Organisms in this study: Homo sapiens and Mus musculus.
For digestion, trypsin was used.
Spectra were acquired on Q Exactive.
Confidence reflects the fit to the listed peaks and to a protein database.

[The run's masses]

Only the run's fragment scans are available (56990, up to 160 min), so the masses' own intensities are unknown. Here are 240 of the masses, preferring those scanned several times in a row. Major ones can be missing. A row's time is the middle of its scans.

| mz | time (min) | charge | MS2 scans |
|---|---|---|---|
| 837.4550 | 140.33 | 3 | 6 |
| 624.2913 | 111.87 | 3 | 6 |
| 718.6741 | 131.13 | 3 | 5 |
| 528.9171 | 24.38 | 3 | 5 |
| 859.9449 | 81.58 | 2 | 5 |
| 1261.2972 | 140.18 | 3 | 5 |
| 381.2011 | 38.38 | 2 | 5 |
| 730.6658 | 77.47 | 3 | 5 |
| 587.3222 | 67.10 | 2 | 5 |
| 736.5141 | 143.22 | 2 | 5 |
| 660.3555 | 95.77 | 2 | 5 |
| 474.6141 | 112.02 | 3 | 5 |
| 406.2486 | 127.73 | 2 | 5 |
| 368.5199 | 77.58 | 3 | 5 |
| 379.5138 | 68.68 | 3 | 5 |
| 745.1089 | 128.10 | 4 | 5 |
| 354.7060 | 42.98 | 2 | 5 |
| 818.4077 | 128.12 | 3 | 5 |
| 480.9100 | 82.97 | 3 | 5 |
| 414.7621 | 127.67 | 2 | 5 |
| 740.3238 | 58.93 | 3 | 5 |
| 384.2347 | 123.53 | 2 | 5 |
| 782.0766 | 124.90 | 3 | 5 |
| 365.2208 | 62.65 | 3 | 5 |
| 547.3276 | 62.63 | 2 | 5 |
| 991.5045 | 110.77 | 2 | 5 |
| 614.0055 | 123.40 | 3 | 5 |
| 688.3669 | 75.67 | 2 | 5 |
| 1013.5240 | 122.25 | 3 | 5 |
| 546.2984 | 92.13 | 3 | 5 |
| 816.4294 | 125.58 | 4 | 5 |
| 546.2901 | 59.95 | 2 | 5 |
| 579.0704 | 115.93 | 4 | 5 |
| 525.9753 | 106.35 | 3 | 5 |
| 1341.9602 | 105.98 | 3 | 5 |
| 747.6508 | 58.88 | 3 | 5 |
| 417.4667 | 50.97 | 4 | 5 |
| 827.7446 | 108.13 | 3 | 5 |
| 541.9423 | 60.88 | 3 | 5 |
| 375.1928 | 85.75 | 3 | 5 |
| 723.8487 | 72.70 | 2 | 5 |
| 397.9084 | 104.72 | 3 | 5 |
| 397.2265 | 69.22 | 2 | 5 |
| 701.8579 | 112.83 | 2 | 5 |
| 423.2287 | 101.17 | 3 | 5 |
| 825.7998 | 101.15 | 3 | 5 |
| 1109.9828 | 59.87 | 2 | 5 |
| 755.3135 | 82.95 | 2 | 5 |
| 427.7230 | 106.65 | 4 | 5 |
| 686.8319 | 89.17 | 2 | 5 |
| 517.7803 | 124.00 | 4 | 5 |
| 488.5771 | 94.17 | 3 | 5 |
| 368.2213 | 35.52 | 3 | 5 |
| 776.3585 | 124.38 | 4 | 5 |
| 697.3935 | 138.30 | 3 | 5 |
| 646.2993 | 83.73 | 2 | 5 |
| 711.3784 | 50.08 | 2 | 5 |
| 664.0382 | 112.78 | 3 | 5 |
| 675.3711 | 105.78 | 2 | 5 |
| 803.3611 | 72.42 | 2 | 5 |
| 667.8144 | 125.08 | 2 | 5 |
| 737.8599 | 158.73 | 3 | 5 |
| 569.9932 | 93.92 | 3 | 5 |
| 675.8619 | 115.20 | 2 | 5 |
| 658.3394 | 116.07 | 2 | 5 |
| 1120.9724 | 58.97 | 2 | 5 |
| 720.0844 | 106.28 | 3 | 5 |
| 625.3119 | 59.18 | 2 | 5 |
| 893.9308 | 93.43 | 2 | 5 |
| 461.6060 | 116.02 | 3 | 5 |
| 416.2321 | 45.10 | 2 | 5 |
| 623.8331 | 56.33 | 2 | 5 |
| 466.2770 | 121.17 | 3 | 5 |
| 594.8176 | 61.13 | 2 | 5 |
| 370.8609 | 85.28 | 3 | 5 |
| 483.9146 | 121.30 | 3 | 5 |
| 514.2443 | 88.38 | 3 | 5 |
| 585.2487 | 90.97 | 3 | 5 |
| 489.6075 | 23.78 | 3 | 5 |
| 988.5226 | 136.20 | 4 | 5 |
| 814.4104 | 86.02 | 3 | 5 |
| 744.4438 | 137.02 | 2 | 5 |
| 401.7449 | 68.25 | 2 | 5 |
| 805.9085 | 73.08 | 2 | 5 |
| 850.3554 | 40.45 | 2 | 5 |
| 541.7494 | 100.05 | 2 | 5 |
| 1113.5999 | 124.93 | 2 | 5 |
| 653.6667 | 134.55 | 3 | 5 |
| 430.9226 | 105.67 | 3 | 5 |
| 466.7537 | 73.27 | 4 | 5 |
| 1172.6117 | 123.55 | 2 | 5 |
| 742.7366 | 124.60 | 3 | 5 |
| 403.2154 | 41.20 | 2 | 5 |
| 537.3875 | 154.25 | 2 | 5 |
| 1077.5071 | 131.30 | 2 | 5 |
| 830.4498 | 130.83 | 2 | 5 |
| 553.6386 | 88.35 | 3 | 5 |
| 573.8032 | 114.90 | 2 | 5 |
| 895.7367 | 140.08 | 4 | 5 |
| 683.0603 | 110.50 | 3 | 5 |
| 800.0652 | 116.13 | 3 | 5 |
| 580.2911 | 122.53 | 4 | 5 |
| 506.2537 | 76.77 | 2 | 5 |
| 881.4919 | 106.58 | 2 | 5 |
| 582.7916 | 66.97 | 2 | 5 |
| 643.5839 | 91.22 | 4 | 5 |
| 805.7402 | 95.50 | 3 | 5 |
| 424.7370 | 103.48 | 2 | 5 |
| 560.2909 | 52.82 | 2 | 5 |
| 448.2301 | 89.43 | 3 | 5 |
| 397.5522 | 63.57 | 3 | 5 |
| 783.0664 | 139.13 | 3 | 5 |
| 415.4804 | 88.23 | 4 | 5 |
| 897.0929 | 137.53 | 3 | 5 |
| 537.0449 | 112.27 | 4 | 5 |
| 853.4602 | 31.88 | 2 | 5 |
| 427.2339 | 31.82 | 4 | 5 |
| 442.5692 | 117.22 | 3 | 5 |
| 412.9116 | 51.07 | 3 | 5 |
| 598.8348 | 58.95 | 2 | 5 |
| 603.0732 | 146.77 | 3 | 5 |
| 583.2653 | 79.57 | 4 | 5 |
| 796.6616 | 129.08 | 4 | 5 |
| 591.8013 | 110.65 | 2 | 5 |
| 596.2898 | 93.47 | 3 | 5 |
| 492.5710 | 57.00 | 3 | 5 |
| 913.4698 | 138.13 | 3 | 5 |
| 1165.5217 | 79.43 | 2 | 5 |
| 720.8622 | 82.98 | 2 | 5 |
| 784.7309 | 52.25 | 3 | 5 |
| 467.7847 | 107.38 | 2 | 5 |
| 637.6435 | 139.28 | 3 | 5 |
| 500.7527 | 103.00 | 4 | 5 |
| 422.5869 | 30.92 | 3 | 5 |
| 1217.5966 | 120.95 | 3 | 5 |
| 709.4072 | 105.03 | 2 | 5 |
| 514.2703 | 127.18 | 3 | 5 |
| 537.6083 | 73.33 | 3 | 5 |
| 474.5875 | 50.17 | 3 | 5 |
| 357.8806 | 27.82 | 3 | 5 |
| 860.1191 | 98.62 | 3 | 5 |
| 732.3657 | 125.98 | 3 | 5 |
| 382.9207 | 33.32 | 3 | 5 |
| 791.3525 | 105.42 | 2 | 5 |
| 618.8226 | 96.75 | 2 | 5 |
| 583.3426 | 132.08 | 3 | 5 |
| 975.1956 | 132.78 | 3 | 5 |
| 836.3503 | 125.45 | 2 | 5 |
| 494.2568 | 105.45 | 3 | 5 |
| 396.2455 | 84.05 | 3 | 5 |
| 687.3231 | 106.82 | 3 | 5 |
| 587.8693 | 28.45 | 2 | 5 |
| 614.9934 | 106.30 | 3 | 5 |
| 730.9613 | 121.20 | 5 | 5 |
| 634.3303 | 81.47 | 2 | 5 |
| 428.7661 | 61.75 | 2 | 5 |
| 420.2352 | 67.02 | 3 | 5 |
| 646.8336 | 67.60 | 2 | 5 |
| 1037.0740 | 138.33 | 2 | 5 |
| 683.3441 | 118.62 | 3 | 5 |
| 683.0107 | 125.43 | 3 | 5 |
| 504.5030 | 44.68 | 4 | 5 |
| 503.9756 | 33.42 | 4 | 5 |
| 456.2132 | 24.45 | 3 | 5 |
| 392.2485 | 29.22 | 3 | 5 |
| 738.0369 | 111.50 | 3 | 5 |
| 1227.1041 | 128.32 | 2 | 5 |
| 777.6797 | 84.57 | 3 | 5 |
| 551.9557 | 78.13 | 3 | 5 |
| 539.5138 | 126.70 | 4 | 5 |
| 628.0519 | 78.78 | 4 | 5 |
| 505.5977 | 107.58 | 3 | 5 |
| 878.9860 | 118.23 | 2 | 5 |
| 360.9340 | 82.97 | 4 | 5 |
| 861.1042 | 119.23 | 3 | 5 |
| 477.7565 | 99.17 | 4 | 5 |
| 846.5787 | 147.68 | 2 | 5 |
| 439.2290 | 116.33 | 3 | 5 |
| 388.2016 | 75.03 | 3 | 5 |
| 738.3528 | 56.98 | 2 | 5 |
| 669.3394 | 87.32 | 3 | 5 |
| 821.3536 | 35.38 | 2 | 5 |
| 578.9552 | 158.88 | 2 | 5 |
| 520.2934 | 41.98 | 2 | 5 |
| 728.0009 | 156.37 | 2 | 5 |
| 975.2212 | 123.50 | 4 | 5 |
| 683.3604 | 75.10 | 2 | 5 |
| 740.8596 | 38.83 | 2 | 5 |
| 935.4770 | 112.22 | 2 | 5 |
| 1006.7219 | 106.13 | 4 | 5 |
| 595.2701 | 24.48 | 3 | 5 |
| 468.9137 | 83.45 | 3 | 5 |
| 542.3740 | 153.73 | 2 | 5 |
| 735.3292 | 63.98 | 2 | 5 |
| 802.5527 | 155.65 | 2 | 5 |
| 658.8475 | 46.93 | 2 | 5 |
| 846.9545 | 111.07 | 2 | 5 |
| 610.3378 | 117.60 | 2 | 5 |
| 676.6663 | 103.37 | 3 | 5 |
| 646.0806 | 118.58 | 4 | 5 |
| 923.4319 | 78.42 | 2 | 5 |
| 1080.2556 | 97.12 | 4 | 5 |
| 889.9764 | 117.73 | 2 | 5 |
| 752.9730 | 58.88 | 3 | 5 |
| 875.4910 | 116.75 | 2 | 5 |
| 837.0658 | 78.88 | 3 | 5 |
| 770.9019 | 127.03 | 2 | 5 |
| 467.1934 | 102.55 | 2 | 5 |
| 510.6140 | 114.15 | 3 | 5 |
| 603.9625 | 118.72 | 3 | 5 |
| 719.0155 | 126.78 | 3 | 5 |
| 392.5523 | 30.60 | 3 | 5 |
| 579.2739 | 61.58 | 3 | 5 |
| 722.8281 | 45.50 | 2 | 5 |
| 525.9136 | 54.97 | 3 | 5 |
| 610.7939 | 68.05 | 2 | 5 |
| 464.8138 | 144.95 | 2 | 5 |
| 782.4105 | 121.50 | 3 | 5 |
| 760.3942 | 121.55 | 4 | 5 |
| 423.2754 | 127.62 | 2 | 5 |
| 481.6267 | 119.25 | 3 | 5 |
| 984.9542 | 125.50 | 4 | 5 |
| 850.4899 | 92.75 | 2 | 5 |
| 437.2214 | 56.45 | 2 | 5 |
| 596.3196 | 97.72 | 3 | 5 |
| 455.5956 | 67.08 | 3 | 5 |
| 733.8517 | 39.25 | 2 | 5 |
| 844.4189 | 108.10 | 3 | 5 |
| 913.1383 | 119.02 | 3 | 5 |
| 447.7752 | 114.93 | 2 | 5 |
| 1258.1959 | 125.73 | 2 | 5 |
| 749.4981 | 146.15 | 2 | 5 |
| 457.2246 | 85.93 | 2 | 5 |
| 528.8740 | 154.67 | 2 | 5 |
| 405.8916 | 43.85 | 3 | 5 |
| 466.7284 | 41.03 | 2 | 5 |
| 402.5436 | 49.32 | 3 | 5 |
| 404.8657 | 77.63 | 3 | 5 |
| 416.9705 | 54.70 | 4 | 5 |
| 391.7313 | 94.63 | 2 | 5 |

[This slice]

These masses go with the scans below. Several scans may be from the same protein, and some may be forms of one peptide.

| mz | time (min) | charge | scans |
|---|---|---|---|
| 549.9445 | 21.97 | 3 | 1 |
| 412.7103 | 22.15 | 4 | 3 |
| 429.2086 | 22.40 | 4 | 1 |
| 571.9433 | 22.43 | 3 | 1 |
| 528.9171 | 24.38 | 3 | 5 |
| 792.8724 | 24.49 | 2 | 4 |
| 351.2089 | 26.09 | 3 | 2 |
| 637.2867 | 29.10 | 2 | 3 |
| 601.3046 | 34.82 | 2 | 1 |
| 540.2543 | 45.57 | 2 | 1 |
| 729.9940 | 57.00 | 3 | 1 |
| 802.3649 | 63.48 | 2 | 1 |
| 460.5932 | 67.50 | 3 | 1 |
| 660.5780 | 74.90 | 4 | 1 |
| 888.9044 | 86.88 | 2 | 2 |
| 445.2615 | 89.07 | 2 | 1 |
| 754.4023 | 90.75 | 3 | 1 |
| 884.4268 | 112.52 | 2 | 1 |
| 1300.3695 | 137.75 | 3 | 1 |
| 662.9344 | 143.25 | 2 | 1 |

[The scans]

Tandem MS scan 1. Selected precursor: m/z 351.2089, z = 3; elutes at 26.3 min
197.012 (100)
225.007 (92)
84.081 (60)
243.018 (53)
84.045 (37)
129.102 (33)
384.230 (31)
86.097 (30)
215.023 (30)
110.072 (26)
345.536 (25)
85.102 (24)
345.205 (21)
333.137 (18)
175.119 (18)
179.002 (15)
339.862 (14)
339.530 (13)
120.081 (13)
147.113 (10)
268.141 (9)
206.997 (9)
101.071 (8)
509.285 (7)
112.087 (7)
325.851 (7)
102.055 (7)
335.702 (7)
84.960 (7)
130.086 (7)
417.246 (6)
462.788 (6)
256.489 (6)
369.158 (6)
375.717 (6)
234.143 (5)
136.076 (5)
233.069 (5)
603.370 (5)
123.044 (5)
Fragment annotation: 175.119: y1, 417.246: y3, 335.702: y5²⁺, 384.230: y6²⁺, 256.489: y6³⁺, 375.717: y6-NH3²⁺, 268.141: b2-NH3, 101.071: a1, 345.205: precursor-H2O³⁺, 345.536: precursor-NH3³⁺, 84.045: Imm-E-H2O, 86.097: Imm-L/I, 102.055: Imm-E, 112.087: Imm-R-NH3
First choice: QRPPRLER
Assignment confidence: 98%
Protein: Segment polarity protein dishevelled homolog DVL-2 (DVL2, O14641)

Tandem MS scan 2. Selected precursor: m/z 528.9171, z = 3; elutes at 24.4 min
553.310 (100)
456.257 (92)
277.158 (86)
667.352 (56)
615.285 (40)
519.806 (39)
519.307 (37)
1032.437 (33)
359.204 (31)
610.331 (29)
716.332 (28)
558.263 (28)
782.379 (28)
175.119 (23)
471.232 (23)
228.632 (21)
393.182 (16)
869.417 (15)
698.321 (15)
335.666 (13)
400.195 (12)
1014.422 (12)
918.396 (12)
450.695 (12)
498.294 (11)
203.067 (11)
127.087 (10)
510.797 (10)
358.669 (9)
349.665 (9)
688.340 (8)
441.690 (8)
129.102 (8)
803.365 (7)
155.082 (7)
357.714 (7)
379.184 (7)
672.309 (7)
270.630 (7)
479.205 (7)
Fragment annotation: 175.119: y1, 359.204: y3, 456.257: y4, 228.632: y4²⁺, 553.310: y5, 277.158: y5²⁺, 610.331: y6, 667.352: y7, 782.379: y8, 869.417: y9, 400.195: b4, 471.232: b5, 558.263: b6, 615.285: b7, 716.332: b8, 358.669: b8²⁺, 803.365: b9, 918.396: b10, 1032.437: b12, 270.630: b6-H2O²⁺, 698.321: b8-H2O, 349.665: b8-H2O²⁺, 393.182: b9-H2O²⁺, 450.695: b10-H2O²⁺, 479.205: b11-H2O²⁺, 1014.422: b12-H2O, 688.340: a8, 127.087: int. GP-CO, 155.082: int. GP, 203.067: int. SD
First choice: RGGEASGTSDGGPPPSR
Assignment confidence: 99%
Protein: Segment polarity protein dishevelled homolog DVL-2 (DVL2, O14641)

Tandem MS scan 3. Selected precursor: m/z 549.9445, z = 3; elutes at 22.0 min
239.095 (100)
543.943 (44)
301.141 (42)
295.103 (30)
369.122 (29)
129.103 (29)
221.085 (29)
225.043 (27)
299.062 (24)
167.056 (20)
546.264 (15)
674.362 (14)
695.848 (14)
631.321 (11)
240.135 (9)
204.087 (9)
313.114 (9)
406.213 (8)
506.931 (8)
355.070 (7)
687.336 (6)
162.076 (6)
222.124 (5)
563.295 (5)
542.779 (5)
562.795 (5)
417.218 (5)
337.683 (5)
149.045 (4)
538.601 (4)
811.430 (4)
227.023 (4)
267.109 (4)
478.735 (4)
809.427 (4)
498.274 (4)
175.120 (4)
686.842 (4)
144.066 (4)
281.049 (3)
Fragment annotation: 175.120: y1, 417.218: y3, 546.264: y4, 674.362: y5, 337.683: y5²⁺, 406.213: y6²⁺, 498.274: y8²⁺, 562.795: y9²⁺, 631.321: y10²⁺, 695.848: y11²⁺, 506.931: y12³⁺, 686.842: y11-H2O²⁺, 687.336: y11-NH3²⁺, 240.135: b2-H2O, 478.735: b8-H2O²⁺, 542.779: b9-H2O²⁺, 543.943: precursor-H2O³⁺, 563.295: y9²⁺ M+1
First choice: EKEHEALHKENQR
Assignment confidence: 99%
Protein: Phosphatidylinositide phosphatase SAC2 (INPP5F, Q9Y2H2)

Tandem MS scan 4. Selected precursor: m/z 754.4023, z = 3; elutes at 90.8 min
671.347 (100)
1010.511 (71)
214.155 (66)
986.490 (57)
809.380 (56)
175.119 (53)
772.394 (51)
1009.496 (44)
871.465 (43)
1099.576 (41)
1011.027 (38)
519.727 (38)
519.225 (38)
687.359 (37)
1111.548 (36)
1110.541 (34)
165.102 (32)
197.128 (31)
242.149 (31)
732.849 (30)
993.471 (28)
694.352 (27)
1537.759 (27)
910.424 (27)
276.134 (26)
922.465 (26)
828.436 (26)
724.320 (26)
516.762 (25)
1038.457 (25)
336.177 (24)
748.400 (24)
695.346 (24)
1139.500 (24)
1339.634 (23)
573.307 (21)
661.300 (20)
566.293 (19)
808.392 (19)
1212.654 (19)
Fragment annotation: 175.119: y1, 671.347: y6, 336.177: y6²⁺, 772.394: y7, 871.465: y8, 986.490: y9, 1099.576: y10, 1212.654: y11, 242.149: b2, 516.762: b9-NH3²⁺, 573.307: b10-NH3²⁺, 687.359: b12-NH3²⁺, 214.155: a2, 748.400: precursor-H2O³⁺
First choice: QIIDQDKHALLDVTPNAVDR
Assignment confidence: 90%
Protein: Tight junction protein 1 (TJP1, Q07157)

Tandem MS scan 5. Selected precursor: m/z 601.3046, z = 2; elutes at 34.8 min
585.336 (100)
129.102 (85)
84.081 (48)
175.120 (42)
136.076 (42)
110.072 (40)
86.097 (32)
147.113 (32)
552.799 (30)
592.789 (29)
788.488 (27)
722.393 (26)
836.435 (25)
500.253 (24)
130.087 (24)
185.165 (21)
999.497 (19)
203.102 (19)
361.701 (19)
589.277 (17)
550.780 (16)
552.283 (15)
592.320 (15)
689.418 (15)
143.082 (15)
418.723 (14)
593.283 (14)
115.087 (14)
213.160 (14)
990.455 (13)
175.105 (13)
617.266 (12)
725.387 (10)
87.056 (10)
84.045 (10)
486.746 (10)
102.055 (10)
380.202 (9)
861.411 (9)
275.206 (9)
Fragment annotation: 175.120: y1, 585.336: y5, 722.393: y6, 361.701: y6²⁺, 836.435: y7, 418.723: y7²⁺, 999.497: y8, 500.253: y8²⁺, 550.780: y9²⁺, 203.102: b2, 617.266: b5, 175.105: a2, 589.277: a5, 592.789: precursor-NH3²⁺, 84.045: Imm-E-H2O, 86.097: Imm-L/I, 87.056: Imm-N, 102.055: Imm-E, 110.072: Imm-H, 136.076: Imm-Y
First choice: TTYNHPLAER
Assignment confidence: 99%
Protein: Protein CLEC16A (CLEC16A, Q2KHT3)

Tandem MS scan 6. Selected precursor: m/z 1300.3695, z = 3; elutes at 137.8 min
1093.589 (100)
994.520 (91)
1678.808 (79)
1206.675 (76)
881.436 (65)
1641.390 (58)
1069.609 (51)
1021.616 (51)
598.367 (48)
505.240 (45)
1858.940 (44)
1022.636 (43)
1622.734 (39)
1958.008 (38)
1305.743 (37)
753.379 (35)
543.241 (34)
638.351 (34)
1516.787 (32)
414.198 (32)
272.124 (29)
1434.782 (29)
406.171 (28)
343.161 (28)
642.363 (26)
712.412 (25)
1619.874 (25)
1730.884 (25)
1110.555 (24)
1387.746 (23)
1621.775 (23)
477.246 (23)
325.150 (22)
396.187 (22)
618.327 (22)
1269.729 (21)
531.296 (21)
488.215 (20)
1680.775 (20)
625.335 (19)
Fragment annotation: 531.296: y5, 1069.609: y10, 1269.729: y12, 1641.390: y31²⁺, 406.171: b4, 505.240: b5, 618.327: b6, 1434.782: b14, 488.215: b5-NH3, 477.246: a5
First choice: NSFGVIPSTPLAIHTPLMPNQSIDVSLPLNTLGPVMK
Assignment confidence: 60%
Not ruled out: other - 40%
Protein: AP-2 complex subunit beta (AP2B1, P63010), if the peptide is right
Apparently also in the isolation window: EAAAAEPPRENGLDEAGPGDETTGQEVIVIQDTGFSVK, 3+, precursor 1299.96. Ions: 272.124: b3, 343.161: b4, 414.198: b5, 543.241: b6, 638.351: y6, 753.379: y7, 881.436: y8, 994.520: y9, 1093.589: y10, 1206.675: y11, 1305.743: y12, 1619.874: y15

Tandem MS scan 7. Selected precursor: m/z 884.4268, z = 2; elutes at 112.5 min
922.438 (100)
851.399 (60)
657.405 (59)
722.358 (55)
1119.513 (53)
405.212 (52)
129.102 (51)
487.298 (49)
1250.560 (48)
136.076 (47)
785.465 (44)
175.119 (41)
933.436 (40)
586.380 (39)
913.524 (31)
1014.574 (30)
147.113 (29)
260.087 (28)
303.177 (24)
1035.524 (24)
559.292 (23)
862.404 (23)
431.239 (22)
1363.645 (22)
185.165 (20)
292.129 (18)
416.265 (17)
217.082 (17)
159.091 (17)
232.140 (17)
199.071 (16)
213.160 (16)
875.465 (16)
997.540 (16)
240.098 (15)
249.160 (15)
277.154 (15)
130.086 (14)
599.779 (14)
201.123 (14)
Fragment annotation: 175.119: y1, 862.404: y8, 933.436: y9, 1119.513: y10, 1250.560: y11, 1363.645: y12, 277.154: b2, 405.212: b3, 249.160: a2, 260.087: int. GDS, 136.076: Imm-Y, 159.091: Imm-W
First choice: IYQIMWANNGDSISR
Assignment confidence: 99%
Protein: Phosphatidylinositide phosphatase SAC2 (INPP5F, Q9Y2H2)

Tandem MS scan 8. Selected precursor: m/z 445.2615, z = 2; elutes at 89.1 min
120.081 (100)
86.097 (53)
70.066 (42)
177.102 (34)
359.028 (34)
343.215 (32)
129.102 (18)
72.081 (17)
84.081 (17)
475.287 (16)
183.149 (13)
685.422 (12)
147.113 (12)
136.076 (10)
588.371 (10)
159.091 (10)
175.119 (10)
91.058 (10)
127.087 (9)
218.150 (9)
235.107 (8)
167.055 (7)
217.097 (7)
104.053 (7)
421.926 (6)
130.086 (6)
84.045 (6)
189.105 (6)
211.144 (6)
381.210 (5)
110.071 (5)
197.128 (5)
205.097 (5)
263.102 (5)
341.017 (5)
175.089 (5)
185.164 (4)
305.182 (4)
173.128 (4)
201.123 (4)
Fragment annotation: 147.113: y1, 218.150: y2, 305.182: y3, 475.287: y5, 588.371: y6, 685.422: y7, 343.215: y7²⁺, 205.097: b2, 129.102: y1-H2O, 130.086: y1-NH3, 201.123: y2-NH3, 177.102: a2, 183.149: int. PL-CO, 211.144: int. PL, 70.066: Imm-P, 84.081: Imm-K-NH3, 86.097: Imm-L/I, 120.081: Imm-F
First choice: GFPLGLSAK
Assignment confidence: 99%
Protein: SLAIN motif-containing protein 2 (SLAIN2, Q9P270)

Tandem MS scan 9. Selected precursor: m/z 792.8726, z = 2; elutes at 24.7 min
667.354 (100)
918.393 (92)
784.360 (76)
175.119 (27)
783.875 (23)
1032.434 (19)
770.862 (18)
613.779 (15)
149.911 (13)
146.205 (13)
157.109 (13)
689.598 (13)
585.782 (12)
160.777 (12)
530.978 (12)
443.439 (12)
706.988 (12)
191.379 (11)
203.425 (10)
Same neutral mass as scan 2, at another charge and at about the same time. Recurring here: that scan's b10, b12, y1 and y7.
Fragment annotation: 175.119: y1, 667.354: y7, 918.393: b10, 1032.434: b12, 613.779: b14²⁺, 157.109: y1-H2O, 783.875: precursor-H2O²⁺, 784.360: precursor-NH3²⁺
First choice: RGGEASGTSDGGPPPSR
Assignment confidence: 90%
Protein: Segment polarity protein dishevelled homolog DVL-2 (DVL2, O14641)

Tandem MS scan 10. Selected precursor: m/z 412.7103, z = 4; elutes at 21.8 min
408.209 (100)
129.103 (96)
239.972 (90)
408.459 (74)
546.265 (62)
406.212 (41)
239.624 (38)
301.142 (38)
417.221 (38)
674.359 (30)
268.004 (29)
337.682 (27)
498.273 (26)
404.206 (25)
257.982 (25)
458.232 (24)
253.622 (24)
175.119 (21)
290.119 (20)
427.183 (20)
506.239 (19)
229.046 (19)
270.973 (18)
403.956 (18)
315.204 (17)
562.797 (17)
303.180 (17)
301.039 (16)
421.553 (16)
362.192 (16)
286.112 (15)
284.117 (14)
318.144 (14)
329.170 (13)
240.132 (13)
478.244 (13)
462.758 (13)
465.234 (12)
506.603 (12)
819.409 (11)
Same neutral mass as scan 3, in a different charge state and at about the same time. The peaks in common include that scan's y1, y3, y4, y5, y5²⁺, y6²⁺, y8²⁺ and y9²⁺.
Fragment annotation: 175.119: y1, 303.180: y2, 417.221: y3, 546.265: y4, 674.359: y5, 337.682: y5²⁺, 406.212: y6²⁺, 462.758: y7²⁺, 498.273: y8²⁺, 562.797: y9²⁺, 329.170: y5-NH3²⁺, 240.132: b2-H2O, 506.239: b4-H2O, 253.622: b4-H2O²⁺, 318.144: b5-H2O²⁺, 819.409: b7-H2O, 408.209: precursor-H2O⁴⁺, 408.459: precursor-NH3⁴⁺
First choice: EKEHEALHKENQR
Assignment confidence: 99%
Protein: Phosphatidylinositide phosphatase SAC2 (INPP5F, Q9Y2H2)

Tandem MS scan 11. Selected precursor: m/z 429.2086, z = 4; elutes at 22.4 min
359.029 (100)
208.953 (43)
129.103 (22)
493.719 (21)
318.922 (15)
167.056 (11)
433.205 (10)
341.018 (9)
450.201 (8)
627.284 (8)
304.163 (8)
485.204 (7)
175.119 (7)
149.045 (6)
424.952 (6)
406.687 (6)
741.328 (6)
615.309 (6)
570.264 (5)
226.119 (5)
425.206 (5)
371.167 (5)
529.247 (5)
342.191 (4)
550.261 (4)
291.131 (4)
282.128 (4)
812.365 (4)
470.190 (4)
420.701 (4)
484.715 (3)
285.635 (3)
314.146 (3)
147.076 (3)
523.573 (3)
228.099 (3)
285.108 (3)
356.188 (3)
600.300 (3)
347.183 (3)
Fragment annotation: 175.119: y1, 304.163: y2, 433.205: y3, 570.264: y4, 285.635: y4²⁺, 627.284: y5, 314.146: y5²⁺, 741.328: y6, 371.167: y6²⁺, 812.365: y7, 406.687: y7²⁺, 450.201: y8²⁺, 493.719: y9²⁺, 550.261: y10²⁺, 529.247: y14³⁺, 615.309: b5, 484.715: y9-H2O²⁺, 485.204: y9-NH3²⁺, 226.119: b2-H2O, 470.190: b4-NH3, 356.188: b6-NH3²⁺, 424.952: precursor-NH3⁴⁺, 425.206: precursor-NH3⁴⁺ M+1
First choice: KDENKLSSANGHEER
Assignment confidence: 99%
Protein: RNA-binding protein 39 (RBM39, Q14498)

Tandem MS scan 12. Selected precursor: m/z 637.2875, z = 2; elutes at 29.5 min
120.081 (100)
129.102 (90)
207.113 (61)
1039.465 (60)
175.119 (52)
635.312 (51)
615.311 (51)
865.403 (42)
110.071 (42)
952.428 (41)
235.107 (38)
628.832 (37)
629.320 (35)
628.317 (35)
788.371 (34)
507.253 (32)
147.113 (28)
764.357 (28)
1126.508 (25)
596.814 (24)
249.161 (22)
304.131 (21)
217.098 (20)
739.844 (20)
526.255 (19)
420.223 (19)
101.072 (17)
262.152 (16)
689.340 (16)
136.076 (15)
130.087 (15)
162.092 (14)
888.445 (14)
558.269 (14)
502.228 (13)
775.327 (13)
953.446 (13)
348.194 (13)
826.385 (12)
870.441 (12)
Fragment annotation: 175.119: y1, 262.152: y2, 420.223: y4, 507.253: y5, 635.312: y6, 764.357: y7, 865.403: y8, 952.428: y9, 1039.465: y10, 1126.508: y11, 235.107: b2, 217.098: b2-H2O, 304.131: b3-H2O, 207.113: a2, 101.072: Imm-Q, 120.081: Imm-F
First choice: FSSSTEQSSASR
Assignment confidence: 99%
Protein: Segment polarity protein dishevelled homolog DVL-2 (DVL2, O14641) (or a close relative)

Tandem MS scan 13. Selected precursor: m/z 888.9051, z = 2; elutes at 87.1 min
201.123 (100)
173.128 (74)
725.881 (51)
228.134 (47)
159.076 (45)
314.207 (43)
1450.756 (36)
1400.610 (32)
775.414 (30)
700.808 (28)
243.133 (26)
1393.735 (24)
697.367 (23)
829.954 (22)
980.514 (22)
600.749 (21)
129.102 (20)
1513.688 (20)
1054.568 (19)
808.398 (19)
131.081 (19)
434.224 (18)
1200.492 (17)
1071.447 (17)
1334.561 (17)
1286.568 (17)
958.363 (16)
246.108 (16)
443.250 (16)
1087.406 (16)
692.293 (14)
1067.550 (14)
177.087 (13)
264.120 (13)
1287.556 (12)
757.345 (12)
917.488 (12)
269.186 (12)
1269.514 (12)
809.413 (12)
Fragment annotation: 201.123: b2, 129.102: y1-H2O, 173.128: a2
First choice: ISGPWNTDNDTDLNSK
Assignment confidence: 25%
Not ruled out: other - 75%
Protein: Vomeronasal type-1 receptor (Vmn1r173, E9Q8V7, Mus musculus), if the peptide is right
Apparently also in the isolation window: AGVVGPELHEQLLSAEK, 2+, precursor 888.98. Ions: 228.134: b3, 434.224: y4, 917.488: y8, 1393.735: y12, 1450.756: y13

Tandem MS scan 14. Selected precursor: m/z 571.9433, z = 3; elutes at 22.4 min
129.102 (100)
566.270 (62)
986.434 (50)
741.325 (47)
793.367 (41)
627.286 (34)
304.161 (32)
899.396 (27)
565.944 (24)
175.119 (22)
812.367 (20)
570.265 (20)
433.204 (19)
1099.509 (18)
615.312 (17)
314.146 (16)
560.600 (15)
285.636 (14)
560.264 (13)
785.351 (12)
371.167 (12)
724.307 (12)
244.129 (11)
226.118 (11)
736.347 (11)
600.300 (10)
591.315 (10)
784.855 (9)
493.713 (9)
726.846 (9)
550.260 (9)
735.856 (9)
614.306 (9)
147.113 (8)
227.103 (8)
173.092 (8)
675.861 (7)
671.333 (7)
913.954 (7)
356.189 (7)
Same neutral mass as scan 11, in a different charge state and at about the same time. Shared peaks include scan 11's y4²⁺, y5, y5²⁺, y6, y6²⁺, y7, y9²⁺ and y10²⁺.
Fragment annotation: 175.119: y1, 304.161: y2, 433.204: y3, 570.265: y4, 285.636: y4²⁺, 627.286: y5, 314.146: y5²⁺, 741.325: y6, 371.167: y6²⁺, 812.367: y7, 899.396: y8, 986.434: y9, 493.713: y9²⁺, 1099.509: y10, 550.260: y10²⁺, 614.306: y11²⁺, 671.333: y12²⁺, 735.856: y13²⁺, 793.367: y14²⁺, 244.129: b2, 615.312: b5, 724.307: y6-NH3, 726.846: y13-H2O²⁺, 784.855: y14-NH3²⁺, 226.118: b2-H2O, 227.103: b2-NH3, 356.189: b6-NH3²⁺, 565.944: precursor-H2O³⁺, 566.270: precursor-NH3³⁺, 785.351: y14-NH3²⁺ M+1
First choice: KDENKLSSANGHEER
Assignment confidence: 99%
Protein: RNA-binding protein 39 (RBM39, Q14498)

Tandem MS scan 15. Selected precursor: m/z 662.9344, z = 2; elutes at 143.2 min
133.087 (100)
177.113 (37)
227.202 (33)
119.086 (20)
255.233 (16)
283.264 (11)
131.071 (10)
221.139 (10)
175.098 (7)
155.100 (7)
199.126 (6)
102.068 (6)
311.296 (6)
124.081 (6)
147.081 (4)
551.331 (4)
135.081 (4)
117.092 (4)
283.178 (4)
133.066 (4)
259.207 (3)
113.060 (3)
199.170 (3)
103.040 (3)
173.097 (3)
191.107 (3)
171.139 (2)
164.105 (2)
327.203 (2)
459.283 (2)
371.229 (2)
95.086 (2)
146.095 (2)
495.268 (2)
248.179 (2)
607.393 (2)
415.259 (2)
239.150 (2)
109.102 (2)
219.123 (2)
Fragment annotation: nothing assigned
First choice: no peptide assigned

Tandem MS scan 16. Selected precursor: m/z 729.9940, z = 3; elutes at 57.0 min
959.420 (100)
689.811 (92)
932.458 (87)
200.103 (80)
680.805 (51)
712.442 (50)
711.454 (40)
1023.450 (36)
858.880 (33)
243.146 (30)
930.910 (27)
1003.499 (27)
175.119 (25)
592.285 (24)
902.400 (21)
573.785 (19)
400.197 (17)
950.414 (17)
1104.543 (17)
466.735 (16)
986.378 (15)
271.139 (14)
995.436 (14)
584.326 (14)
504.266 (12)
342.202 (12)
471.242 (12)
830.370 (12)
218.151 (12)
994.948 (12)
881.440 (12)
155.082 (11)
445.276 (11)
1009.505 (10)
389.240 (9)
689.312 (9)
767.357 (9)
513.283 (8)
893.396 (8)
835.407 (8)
Fragment annotation: 175.119: y1, 592.285: y5, 835.407: y8, 932.458: y9, 466.735: y9²⁺, 1003.499: y10, 1104.543: y11, 830.370: y16²⁺, 858.880: y17²⁺, 902.400: y18²⁺, 930.910: y19²⁺, 959.420: y20²⁺, 994.948: y21²⁺, 1023.450: y22²⁺, 200.103: b3, 271.139: b4, 893.396: y18-H2O²⁺, 950.414: y20-H2O²⁺, 243.146: a4
First choice: AAGAGGSGSESDHTAPSGVGSSWR
Assignment confidence: 99%
Protein: Segment polarity protein dishevelled homolog DVL-1 (DVL1, O14640)

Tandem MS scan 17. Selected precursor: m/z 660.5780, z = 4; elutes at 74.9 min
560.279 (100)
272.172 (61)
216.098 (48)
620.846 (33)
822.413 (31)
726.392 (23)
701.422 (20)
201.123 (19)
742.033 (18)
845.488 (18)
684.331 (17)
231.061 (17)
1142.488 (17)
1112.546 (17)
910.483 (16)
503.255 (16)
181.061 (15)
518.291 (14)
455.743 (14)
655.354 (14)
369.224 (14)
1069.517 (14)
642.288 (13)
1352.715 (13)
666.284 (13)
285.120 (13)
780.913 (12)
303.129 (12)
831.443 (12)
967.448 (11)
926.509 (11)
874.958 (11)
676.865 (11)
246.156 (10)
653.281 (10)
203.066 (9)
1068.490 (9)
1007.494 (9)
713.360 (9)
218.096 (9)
Fragment annotation: 518.291: y6, 655.354: y7, 726.392: y8, 926.509: y10, 1352.715: y14, 676.865: y14²⁺, 780.913: y16²⁺, 1112.546: y23²⁺, 742.033: y23³⁺, 216.098: b2, 303.129: b3, 285.120: b3-H2O
First choice: SQSLSSTDSSVHAPSEITVAHGSGLGK
Assignment confidence: 90%
Protein: Phosphatidylinositide phosphatase SAC2 (INPP5F, Q9Y2H2)

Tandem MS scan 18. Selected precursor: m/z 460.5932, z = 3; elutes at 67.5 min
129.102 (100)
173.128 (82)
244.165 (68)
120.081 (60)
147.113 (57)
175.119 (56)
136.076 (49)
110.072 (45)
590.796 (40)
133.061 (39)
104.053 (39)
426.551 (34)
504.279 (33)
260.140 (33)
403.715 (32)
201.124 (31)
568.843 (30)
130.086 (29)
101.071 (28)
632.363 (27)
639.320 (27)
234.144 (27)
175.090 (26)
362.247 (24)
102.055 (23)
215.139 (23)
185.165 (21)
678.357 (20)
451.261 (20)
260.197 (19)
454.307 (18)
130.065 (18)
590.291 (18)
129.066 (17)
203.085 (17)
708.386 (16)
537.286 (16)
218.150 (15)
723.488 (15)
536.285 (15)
Fragment annotation: 147.113: y1, 244.165: y2, 454.307: y4, 723.488: y6, 362.247: y6²⁺, 568.843: y10²⁺, 129.102: y1-H2O, 130.086: y1-NH3, 101.071: Imm-Q
First choice: DQDNAIIRPLPK
Assignment confidence: 90%
Protein: DnaJ homolog subfamily C member 13 (DNAJC13, O75165)

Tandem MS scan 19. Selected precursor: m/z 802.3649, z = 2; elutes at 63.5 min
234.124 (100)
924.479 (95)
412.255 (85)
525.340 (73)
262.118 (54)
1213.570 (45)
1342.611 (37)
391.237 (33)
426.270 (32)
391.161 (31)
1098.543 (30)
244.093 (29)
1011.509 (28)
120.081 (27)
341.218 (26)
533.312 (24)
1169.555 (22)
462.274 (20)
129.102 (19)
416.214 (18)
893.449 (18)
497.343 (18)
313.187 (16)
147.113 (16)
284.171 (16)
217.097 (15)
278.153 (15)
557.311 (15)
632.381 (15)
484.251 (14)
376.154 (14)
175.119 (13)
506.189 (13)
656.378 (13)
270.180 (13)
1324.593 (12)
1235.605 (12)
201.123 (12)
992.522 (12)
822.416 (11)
Fragment annotation: 147.113: y1, 284.171: y2, 484.251: y4, 924.479: y8, 1011.509: y9, 1098.543: y10, 1213.570: y11, 1342.611: y12, 262.118: b2, 391.161: b3, 506.189: b4, 129.102: y1-H2O, 1324.593: y12-H2O, 234.124: a2, 120.081: Imm-F
First choice: NFEDSSPETLEAHK
Assignment confidence: 99%
Protein: Importin-11 (IPO11, Q9UI26)

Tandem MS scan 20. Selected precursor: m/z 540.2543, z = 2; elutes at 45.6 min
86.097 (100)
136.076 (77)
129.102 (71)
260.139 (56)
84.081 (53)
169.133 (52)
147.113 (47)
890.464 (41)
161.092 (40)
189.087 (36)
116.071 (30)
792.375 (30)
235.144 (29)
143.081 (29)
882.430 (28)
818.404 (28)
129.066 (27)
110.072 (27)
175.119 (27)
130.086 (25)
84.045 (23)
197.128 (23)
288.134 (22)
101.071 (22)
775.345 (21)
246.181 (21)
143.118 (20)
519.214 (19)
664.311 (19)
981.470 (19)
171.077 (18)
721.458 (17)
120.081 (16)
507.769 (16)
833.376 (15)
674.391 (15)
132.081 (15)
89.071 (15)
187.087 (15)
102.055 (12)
Fragment annotation: 147.113: y1, 246.181: y2, 664.311: y6, 792.375: y7, 288.134: b2, 129.102: y1-H2O, 130.086: y1-NH3, 775.345: y7-NH3, 260.139: a2, 84.045: Imm-Q-NH3, 84.081: Imm-K-NH3, 101.071: Imm-Q
First choice: TWQDSDTVK
Assignment confidence: 99%
Protein: Torsin-1A-interacting protein 2 (TOR1AIP2, Q8NFQ8)

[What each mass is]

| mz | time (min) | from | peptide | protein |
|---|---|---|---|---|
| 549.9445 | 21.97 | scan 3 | EKEHEALHKENQR | INPP5F |
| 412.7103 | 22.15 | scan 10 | EKEHEALHKENQR | INPP5F |
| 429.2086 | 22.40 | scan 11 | KDENKLSSANGHEER | RBM39 |
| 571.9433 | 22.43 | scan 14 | KDENKLSSANGHEER | RBM39 |
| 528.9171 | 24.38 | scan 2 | RGGEASGTSDGGPPPSR | DVL2 |
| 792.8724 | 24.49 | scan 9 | RGGEASGTSDGGPPPSR | DVL2 |
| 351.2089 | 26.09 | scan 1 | QRPPRLER | DVL2 |
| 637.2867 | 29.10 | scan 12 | FSSSTEQSSASR | DVL2 (or a close relative) |
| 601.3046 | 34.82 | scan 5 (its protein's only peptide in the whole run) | TTYNHPLAER | CLEC16A (rests on one peptide) |
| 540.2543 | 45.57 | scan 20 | TWQDSDTVK | TOR1AIP2 |
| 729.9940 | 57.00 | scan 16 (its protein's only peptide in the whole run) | AAGAGGSGSESDHTAPSGVGSSWR | DVL1 (rests on one peptide) |
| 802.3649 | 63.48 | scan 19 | NFEDSSPETLEAHK | IPO11 |
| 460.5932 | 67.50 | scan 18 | DQDNAIIRPLPK | DNAJC13 |
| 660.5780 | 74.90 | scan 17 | SQSLSSTDSSVHAPSEITVAHGSGLGK | INPP5F |
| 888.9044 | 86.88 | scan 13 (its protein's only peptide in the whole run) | ISGPWNTDNDTDLNSK (only a guess) | Vmn1r173, if the peptide is right (rests on one peptide) |
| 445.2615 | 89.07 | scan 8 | GFPLGLSAK | SLAIN2 |
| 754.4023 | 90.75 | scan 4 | QIIDQDKHALLDVTPNAVDR | TJP1 |
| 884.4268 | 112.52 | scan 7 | IYQIMWANNGDSISR | INPP5F |
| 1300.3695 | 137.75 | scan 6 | NSFGVIPSTPLAIHTPLMPNQSIDVSLPLNTLGPVMK (uncertain) | AP2B1, if the peptide is right |
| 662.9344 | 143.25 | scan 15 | unlabelled | - |

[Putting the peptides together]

- Scans 1, 2, 9 and 12: 3 peptides of Segment polarity protein dishevelled homolog DVL-2 (DVL2, O14641). These scans cover residues 220-231, 242-249 and 633-649 of its 736 residues. 1 of the peptides could also come from a close relative.
- Scans 3, 7, 10 and 17: 3 peptides of Phosphatidylinositide phosphatase SAC2 (INPP5F, Q9Y2H2). These scans cover residues 500-514, 581-593 and 905-931 of its 1132 residues.